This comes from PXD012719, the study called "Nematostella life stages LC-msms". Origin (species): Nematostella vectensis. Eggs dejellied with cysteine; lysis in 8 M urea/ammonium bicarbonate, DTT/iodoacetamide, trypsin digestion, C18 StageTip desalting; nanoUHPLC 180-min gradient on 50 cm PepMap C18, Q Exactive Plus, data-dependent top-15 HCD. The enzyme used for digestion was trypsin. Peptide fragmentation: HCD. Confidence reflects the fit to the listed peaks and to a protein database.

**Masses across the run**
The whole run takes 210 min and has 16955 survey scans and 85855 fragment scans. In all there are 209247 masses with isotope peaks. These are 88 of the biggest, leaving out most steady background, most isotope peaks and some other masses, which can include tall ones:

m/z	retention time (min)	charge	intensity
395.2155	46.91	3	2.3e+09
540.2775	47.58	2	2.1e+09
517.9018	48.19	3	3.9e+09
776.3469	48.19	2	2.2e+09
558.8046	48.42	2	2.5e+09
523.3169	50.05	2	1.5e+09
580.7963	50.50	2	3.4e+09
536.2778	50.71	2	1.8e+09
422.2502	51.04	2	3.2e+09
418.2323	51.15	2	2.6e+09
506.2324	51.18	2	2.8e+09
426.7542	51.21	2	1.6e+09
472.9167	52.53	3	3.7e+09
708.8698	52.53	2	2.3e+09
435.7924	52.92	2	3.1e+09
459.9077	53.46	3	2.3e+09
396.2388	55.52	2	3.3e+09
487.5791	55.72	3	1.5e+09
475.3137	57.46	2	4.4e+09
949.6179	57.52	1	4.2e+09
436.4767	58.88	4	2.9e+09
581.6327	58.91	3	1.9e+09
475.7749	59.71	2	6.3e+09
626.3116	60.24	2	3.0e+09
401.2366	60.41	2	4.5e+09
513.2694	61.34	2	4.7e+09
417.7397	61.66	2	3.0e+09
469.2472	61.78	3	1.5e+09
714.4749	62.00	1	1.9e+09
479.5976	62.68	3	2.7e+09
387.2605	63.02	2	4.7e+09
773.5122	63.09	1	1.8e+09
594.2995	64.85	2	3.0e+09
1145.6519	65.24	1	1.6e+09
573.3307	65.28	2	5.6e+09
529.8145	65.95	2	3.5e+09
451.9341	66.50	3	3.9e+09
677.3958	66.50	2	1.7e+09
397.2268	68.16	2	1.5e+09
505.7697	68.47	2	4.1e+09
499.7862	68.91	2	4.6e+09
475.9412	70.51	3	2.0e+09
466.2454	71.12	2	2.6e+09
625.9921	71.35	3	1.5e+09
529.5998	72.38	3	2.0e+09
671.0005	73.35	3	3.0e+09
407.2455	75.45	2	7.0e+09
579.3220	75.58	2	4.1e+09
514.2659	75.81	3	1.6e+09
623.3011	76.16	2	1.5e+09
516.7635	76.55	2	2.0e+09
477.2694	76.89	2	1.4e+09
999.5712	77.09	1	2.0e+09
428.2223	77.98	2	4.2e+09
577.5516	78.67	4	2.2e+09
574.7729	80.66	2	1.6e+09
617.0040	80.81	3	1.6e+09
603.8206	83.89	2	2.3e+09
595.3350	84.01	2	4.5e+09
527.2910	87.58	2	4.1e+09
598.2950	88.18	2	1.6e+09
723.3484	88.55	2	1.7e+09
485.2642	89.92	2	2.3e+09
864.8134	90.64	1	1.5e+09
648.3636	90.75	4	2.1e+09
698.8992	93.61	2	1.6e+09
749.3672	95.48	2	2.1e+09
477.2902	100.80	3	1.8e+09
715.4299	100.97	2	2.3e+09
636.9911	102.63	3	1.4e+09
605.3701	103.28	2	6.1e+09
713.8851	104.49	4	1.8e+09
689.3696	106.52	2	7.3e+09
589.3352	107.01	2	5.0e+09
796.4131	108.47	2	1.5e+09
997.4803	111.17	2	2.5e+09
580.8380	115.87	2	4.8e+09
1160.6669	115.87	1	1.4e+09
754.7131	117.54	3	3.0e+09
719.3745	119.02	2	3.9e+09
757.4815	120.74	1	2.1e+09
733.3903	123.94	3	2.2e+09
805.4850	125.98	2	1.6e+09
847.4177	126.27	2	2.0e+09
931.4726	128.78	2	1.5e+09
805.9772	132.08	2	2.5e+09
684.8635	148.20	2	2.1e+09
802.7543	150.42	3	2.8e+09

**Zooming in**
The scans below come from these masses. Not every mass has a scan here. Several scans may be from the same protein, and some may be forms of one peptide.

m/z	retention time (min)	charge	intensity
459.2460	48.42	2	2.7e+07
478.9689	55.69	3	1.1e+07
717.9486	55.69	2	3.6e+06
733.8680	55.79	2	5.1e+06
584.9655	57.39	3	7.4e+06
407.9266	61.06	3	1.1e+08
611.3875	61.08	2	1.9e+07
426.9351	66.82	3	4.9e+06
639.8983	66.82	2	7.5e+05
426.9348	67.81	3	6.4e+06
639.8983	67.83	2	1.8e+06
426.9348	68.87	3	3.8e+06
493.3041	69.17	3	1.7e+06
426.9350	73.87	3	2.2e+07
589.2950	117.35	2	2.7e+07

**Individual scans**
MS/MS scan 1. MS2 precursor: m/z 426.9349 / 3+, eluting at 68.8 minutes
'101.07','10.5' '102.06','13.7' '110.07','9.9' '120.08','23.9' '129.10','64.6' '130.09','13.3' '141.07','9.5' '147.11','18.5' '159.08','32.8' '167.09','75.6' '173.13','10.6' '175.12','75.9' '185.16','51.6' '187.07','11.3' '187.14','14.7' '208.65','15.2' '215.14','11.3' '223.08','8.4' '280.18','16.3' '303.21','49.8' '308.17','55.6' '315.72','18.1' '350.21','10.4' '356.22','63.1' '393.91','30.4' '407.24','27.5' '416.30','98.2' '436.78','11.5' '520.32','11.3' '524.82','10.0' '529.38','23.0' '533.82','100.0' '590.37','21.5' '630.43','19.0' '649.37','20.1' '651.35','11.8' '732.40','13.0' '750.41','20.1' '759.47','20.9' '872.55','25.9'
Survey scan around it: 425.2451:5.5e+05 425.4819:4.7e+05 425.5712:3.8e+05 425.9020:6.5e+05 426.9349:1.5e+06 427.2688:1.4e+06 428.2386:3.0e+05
Top candidate: VIH[Carbamidomethyl]LETLLKR
Estimated probability: 90%
Source protein: Uncharacterized protein (NEMVEDRAFT_v1g243058, A7S5T2)
Fragment ions: {"y8^2": 533.82, "y3": 416.30, "y1": 175.12, "y8^3": 356.22, "internal IH[Carbamidomethyl]": 308.17, "a2": 185.16, "y2": 303.21, "y9^3": 393.91, "b3": 407.24, "y7": 872.55, "y4": 529.38, "y9^2": 590.37, "y6": 759.47, "b6": 750.41, "b5": 649.37, "y5": 630.43, "y5^2": 315.72, "internal IH[Carbamidomethyl]-CO": 280.18, "y3^2": 208.65, "internal TL-CO": 187.14, "imm E": 102.06, "b6-H2O": 732.40, "y7^2": 436.78, "b4": 520.32, "internal TL": 215.14, "y8-H2O^2": 524.82, "imm H": 110.07}

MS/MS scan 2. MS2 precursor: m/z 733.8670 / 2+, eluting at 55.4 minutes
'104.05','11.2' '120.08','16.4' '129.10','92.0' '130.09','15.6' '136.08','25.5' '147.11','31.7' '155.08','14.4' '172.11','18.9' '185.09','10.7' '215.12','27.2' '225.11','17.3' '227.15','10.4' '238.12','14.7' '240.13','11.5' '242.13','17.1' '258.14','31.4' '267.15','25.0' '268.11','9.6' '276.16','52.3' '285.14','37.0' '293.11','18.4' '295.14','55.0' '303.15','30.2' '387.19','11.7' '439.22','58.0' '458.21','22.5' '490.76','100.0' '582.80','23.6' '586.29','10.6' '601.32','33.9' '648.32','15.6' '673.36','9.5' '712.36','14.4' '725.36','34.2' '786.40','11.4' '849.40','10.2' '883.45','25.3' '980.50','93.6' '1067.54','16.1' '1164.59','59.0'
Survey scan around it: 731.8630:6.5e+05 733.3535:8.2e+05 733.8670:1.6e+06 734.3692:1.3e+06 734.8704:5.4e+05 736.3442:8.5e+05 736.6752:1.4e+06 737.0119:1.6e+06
Top candidate: [Carbamyl]-KMPSPPGQPVEEK
Estimated probability: 85%
Source protein: a variant or close relative of Uncharacterized protein (NEMVEDRAFT_v1g243058, A7S5T2)
Fragment ions: {"y9^2": 490.76, "y9": 980.50, "y1-H2O": 129.10, "y11": 1164.59, "y2": 276.16, "b2-H2O": 285.14, "prec-NH3^2": 725.36, "y5": 601.32, "y1": 147.11, "y2-H2O": 258.14, "b2": 303.15, "y8": 883.45, "y11^2": 582.80, "b1": 172.11, "y10": 1067.54, "y1-NH3": 130.09, "y12^2": 648.32, "internal PG": 155.08, "y3-H2O": 387.19, "y7": 786.40, "imm M": 104.05, "internal PS": 185.09, "b8-NH3": 849.40}

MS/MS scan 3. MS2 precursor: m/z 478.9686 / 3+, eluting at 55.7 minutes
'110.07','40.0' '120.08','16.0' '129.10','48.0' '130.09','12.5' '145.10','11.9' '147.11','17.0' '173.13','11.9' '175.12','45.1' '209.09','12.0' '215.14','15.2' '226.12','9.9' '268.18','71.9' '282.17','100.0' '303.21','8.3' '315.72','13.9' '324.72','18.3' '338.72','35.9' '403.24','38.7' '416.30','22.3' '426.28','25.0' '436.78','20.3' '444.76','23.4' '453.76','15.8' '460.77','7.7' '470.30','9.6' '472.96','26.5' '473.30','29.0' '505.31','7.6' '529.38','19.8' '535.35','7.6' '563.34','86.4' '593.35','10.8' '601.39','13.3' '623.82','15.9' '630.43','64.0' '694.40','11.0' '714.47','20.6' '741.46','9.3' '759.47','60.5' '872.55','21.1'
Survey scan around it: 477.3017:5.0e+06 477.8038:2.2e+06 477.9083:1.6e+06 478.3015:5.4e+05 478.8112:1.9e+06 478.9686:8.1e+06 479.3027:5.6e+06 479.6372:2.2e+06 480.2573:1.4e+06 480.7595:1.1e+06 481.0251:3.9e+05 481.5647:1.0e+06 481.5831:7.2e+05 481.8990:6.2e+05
Compared with scan 1, the neutral mass is about 156.10 Da heavier. Shared peaks include that scan's y2, y3, y4, y5, y5^2, y6, y7 and y7^2. Moved by the same mass: scan 1's b3 to 563.34 (b5 here).
Top candidate: GRVIHLETLLKR
Estimated probability: 99%
Source protein: Uncharacterized protein (NEMVEDRAFT_v1g243058, A7S5T2)
Fragment ions: {"b5^2": 282.17, "b5": 563.34, "y5": 630.43, "y6": 759.47, "y1": 175.12, "imm H": 110.07, "b7^2": 403.24, "b6^2": 338.72, "prec-H2O^3 iso1": 473.30, "prec-H2O^3": 472.96, "b4": 426.28, "b8-H2O^2": 444.76, "y3": 416.30, "y7": 872.55, "y7^2": 436.78, "y4": 529.38, "b8^2": 453.76, "internal TL": 215.14, "y5^2": 315.72, "y6-H2O": 741.46, "y2": 303.21, "a5": 535.35, "y8^2": 505.31}

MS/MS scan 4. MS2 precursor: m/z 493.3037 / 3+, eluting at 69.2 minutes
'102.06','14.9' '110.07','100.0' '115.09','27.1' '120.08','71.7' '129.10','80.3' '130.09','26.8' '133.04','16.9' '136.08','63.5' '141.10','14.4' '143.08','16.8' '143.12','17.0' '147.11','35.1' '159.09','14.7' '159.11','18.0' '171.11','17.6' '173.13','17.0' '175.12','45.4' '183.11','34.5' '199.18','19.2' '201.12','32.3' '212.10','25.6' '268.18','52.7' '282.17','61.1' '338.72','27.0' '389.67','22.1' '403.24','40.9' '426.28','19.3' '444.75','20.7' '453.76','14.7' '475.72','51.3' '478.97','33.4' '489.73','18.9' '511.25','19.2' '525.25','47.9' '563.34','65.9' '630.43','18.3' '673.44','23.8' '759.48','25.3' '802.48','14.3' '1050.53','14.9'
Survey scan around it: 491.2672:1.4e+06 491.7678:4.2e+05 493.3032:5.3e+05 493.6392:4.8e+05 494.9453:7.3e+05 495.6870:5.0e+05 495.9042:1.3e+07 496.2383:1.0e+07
Against scan 3, the neutral mass is about 43.01 Da heavier. Shared peaks include scan 3's b4, b5, b5^2, b6^2, b7^2, b8^2 and y1. Moved by the same mass: scan 3's y5 to 673.44, y6 to 802.48.
Top candidate: GRVIHLETLLK[Carbamyl]R
Estimated probability: 90%
Source protein: Uncharacterized protein (NEMVEDRAFT_v1g243058, A7S5T2)
Fragment ions: {"imm H": 110.07, "b5": 563.34, "b5^2": 282.17, "y1": 175.12, "b7^2": 403.24, "b6^2": 338.72, "y5": 673.44, "b8-H2O^2": 444.75, "b4": 426.28, "imm E": 102.06, "b8^2": 453.76, "y6": 802.48}

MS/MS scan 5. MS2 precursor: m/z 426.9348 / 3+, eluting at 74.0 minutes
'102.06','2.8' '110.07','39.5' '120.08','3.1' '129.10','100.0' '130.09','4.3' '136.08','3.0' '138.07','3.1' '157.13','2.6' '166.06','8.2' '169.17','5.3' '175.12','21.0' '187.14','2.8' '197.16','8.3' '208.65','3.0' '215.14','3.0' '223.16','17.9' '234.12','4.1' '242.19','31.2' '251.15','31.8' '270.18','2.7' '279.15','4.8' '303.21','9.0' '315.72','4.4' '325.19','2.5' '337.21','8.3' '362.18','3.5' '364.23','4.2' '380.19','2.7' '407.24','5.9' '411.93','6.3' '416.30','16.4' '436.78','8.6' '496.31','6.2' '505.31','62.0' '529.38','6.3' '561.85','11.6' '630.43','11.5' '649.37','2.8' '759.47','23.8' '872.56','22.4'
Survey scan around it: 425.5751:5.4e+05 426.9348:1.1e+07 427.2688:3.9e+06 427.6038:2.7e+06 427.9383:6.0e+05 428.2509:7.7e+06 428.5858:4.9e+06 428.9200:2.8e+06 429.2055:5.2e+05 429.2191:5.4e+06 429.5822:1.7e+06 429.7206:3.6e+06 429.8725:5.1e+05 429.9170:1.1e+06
Same precursor as scan 1, but 5 min later. A modification may sit on another residue here, which would move the fragments between the two sites. Recurring here: that scan's y3, y3^2, y4, y5, y5^2, y6, y7 and y7^2.
Top candidate: [Carbamidomethyl]-VIHLETLLKR
Estimated probability: 80%
Source protein: Uncharacterized protein (NEMVEDRAFT_v1g243058, A7S5T2), if the peptide is right
Fragment ions: {"a1": 129.10, "y8^2": 505.31, "imm H": 110.07, "internal IH": 251.15, "a2": 242.19, "y6": 759.47, "y7": 872.56, "y1": 175.12, "internal IH-CO": 223.16, "y3": 416.30, "y9^2": 561.85, "y5": 630.43, "y2": 303.21, "y7^2": 436.78, "y8^3": 337.21, "y4": 529.38, "y8-H2O^2": 496.31, "b3": 407.24, "y5^2": 315.72, "internal IHL": 364.23, "internal HLE-H2O": 362.18, "internal TL": 215.14, "y3^2": 208.65, "b5": 649.37, "imm E": 102.06, "internal TL-CO": 187.14, "b2": 270.18, "internal HLE": 380.19, "b5^2": 325.19}

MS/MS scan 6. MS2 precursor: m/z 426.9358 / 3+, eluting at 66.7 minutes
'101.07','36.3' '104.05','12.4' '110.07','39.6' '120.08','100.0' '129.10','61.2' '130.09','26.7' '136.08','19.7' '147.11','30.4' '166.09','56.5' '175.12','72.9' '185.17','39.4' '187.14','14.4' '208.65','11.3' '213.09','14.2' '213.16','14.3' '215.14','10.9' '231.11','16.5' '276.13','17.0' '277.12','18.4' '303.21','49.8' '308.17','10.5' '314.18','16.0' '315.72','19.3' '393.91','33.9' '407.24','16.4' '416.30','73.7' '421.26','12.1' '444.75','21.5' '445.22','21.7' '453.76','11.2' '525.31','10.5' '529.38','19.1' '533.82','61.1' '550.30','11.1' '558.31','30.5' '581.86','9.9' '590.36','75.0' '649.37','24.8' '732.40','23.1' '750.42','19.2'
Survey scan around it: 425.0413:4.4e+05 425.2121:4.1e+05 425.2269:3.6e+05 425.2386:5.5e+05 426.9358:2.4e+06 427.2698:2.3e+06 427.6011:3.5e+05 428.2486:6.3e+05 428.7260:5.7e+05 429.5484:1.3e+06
The same precursor as scan 1, but 2 min earlier. Shared peaks include scan 1's y2, y3, y3^2, y4, y5^2, y8^2, y9^2 and y9^3.
Top candidate: VIH[Carbamidomethyl]LETLLKR
Estimated probability: 90%
Source protein: Uncharacterized protein (NEMVEDRAFT_v1g243058, A7S5T2)
Fragment ions: {"y9^2": 590.36, "y3": 416.30, "y1": 175.12, "y8^2": 533.82, "y2": 303.21, "imm H": 110.07, "a2": 185.17, "y9^3": 393.91, "b5": 649.37, "b6-H2O": 732.40, "y5^2": 315.72, "b6": 750.42, "y4": 529.38, "b3": 407.24, "internal TL-CO": 187.14, "b2": 213.16, "prec-NH3^3": 421.26, "y3^2": 208.65, "internal IH[Carbamidomethyl]LE": 550.30, "internal TL": 215.14, "y8-NH3^2": 525.31, "internal IH[Carbamidomethyl]": 308.17}

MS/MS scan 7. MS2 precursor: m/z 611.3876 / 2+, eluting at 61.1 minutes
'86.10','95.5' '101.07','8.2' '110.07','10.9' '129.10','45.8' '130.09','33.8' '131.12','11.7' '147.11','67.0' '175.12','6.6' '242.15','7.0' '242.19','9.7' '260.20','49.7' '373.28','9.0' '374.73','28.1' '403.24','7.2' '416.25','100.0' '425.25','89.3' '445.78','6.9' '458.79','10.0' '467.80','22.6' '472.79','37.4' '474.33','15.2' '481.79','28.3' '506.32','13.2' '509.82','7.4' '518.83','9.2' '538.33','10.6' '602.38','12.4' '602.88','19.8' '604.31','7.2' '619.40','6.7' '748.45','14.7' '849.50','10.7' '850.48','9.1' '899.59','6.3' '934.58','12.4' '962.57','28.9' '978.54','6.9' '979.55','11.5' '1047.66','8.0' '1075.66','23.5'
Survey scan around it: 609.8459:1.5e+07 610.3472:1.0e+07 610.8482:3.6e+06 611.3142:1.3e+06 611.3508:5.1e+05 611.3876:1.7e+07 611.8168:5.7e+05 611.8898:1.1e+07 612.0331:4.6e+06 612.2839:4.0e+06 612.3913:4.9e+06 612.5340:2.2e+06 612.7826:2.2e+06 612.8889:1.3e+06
Top candidate: RVIHLETLLK
Estimated probability: 99%
Source protein: Uncharacterized protein (NEMVEDRAFT_v1g243058, A7S5T2)
Fragment ions: {"b7-H2O^2": 416.25, "imm L/I": 86.10, "b7^2": 425.25, "y1": 147.11, "y2": 260.20, "y1-H2O": 129.10, "b8-H2O^2": 472.79, "y1-NH3": 130.09, "b8": 962.57, "b8^2": 481.79, "b6^2": 374.73, "b9": 1075.66, "prec-NH3^2": 602.88, "y4": 474.33, "b6": 748.45, "b4": 506.32, "prec-H2O^2": 602.38, "a8": 934.58, "imm H": 110.07, "b7": 849.50, "b9^2": 538.33, "y2-H2O": 242.19, "y3": 373.28, "y9-H2O": 1047.66, "b5": 619.40}

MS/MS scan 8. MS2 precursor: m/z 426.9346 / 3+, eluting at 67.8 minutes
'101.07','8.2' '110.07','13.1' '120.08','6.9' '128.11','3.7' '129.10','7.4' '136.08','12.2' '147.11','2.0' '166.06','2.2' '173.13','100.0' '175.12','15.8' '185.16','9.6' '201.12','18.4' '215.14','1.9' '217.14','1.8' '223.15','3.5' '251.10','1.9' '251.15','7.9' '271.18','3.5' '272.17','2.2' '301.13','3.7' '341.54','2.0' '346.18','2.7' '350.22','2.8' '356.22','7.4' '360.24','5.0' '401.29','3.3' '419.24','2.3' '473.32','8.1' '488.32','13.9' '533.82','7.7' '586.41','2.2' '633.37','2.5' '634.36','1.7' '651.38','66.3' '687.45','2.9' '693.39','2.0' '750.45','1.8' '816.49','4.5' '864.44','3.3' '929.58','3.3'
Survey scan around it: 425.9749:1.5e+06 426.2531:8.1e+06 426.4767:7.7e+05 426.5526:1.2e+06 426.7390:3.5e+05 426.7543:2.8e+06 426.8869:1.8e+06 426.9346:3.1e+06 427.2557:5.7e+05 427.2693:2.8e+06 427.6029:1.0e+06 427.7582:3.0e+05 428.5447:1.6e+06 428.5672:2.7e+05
The same precursor as scan 1. A modification may sit on another residue here, which would move the fragments between the two sites. The peaks in common include scan 1's y1, y8^2 and y8^3.
Top candidate: VIHLETLLK[Carbamidomethyl]R
Estimated probability: 90%
Source protein: Uncharacterized protein (NEMVEDRAFT_v1g243058, A7S5T2)
Fragment ions: {"y1": 175.12, "imm H": 110.07, "a2": 185.16, "y3": 473.32, "y8^2": 533.82, "y8^3": 356.22, "y2": 360.24, "y6": 816.49, "y7": 929.58, "y5": 687.45, "b3": 350.22, "y4": 586.41, "b6": 693.39}

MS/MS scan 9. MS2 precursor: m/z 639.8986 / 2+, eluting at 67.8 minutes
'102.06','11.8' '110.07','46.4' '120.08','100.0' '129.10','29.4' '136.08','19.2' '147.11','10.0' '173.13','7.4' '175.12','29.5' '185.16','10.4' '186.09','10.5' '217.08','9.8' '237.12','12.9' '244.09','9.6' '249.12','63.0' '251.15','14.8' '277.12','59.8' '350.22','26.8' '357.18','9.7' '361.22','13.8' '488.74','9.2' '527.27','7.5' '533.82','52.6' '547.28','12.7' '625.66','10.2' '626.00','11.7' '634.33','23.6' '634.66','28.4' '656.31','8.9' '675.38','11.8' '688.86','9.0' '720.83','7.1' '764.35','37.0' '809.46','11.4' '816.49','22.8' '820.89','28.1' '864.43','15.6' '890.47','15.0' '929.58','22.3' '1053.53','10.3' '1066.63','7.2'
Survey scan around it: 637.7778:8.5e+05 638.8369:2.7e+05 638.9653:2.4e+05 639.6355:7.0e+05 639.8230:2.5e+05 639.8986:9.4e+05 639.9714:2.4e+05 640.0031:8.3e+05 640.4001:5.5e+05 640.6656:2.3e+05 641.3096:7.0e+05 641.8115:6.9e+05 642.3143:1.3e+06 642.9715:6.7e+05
Top candidate: VIHLETLLK[Carbamidomethyl]R
Estimated probability: 35%
Source protein: Uncharacterized protein (NEMVEDRAFT_v1g243058, A7S5T2), if the peptide is right
Fragment ions: {"y8^2": 533.82, "imm H": 110.07, "y1": 175.12, "b3": 350.22, "y6": 816.49, "y7": 929.58, "imm E": 102.06, "b6-H2O": 675.38, "a2": 185.16, "y8": 1066.63}

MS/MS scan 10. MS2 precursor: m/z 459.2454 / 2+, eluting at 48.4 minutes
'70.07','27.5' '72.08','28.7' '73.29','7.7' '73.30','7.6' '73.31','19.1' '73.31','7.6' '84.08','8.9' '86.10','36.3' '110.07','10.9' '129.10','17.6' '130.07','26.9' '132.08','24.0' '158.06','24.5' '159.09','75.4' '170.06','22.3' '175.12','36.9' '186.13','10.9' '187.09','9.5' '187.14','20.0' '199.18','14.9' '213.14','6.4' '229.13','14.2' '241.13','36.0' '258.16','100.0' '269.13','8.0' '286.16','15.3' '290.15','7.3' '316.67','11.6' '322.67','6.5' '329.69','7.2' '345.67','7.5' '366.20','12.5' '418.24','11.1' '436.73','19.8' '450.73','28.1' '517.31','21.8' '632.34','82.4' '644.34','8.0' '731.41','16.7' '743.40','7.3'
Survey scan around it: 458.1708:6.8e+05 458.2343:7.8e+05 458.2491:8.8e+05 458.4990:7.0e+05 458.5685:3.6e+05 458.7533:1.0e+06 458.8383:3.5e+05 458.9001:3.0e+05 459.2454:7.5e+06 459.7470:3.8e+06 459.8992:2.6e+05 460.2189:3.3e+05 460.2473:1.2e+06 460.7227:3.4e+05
Top candidate: WVDVKDR
Estimated probability: 99%
Source protein: Uncharacterized protein (NEMVEDRAFT_v1g243058, A7S5T2)
Fragment ions: {"a2": 258.16, "y5": 632.34, "imm W": 159.09, "y1": 175.12, "imm V": 72.08, "prec-NH3^2": 450.73, "y4": 517.31, "y6": 731.41, "b2": 286.16, "y6^2": 366.20, "y5^2": 316.67, "y3": 418.24, "imm K-NH3": 84.08, "y2": 290.15}

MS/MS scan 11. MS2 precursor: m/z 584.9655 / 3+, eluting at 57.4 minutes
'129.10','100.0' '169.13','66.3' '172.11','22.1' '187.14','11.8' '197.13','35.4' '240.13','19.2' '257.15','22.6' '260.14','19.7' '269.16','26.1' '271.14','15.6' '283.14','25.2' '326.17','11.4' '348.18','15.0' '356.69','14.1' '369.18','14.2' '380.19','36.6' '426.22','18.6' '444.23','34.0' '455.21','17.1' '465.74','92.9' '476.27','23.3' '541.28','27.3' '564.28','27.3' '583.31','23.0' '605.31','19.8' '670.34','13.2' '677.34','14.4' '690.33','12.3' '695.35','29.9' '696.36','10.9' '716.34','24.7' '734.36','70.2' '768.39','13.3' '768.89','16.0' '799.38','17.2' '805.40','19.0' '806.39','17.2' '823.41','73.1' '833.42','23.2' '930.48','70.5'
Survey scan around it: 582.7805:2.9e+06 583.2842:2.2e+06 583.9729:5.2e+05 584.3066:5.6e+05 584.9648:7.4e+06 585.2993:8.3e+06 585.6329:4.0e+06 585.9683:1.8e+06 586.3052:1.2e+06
Top candidate: KMPSPPGQPVEEKSEL
Estimated probability: 99%
Source protein: a variant or close relative of Uncharacterized protein (NEMVEDRAFT_v1g243058, A7S5T2)
Fragment ions: {"y8^2": 465.74, "b8": 823.41, "y8": 930.48, "y6": 734.36, "internal PV-CO": 169.13, "internal PPGQ": 380.19, "internal PV": 197.13, "b4": 444.23, "b7": 695.35, "internal PSPPGQ": 564.28, "b5": 541.28, "internal PGQ": 283.14, "y6-H2O": 716.34, "y4": 476.27, "y7": 833.42, "internal PVEEK": 583.31, "y5": 605.31, "b2": 260.14, "b8-H2O": 805.40, "b4-H2O": 426.22, "b8-NH3": 806.39, "internal PVEE": 455.21, "b5^2": 271.14, "y3": 348.18, "b7-H2O": 677.34, "internal PVEEKS": 670.34, "y13-NH3^2": 690.33, "internal PVE": 326.17}

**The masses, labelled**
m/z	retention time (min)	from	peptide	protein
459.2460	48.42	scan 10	WVDVKDR	Uncharacterized protein (A7S5T2)
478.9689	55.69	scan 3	GRVIHLETLLKR	Uncharacterized protein (A7S5T2)
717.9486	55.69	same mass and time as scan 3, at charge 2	GRVIHLETLLKR	Uncharacterized protein (A7S5T2)
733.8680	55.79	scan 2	[Carbamyl]-KMPSPPGQPVEEK	a variant or close relative of Uncharacterized protein (A7S5T2)
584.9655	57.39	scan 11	KMPSPPGQPVEEKSEL	a variant or close relative of Uncharacterized protein (A7S5T2)
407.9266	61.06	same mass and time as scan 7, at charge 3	RVIHLETLLK	Uncharacterized protein (A7S5T2)
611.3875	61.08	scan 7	RVIHLETLLK	Uncharacterized protein (A7S5T2)
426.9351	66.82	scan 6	VIH[Carbamidomethyl]LETLLKR	Uncharacterized protein (A7S5T2)
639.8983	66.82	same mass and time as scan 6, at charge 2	VIH[Carbamidomethyl]LETLLKR	Uncharacterized protein (A7S5T2)
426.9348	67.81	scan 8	VIHLETLLK[Carbamidomethyl]R	Uncharacterized protein (A7S5T2)
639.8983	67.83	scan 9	VIHLETLLK[Carbamidomethyl]R (only a guess)	Uncharacterized protein (A7S5T2), if the peptide is right
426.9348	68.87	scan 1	VIH[Carbamidomethyl]LETLLKR	Uncharacterized protein (A7S5T2)
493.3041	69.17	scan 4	GRVIHLETLLK[Carbamyl]R	Uncharacterized protein (A7S5T2)
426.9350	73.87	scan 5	[Carbamidomethyl]-VIHLETLLKR (uncertain)	Uncharacterized protein (A7S5T2), if the peptide is right
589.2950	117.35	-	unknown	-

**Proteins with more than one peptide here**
- Scans 1, 2, 3, 4, 6, 7, 8, 10 and 11: 6 peptides of Uncharacterized protein (NEMVEDRAFT_v1g243058, A7S5T2) or of its close relatives. Scans 5 and 9 may belong here too.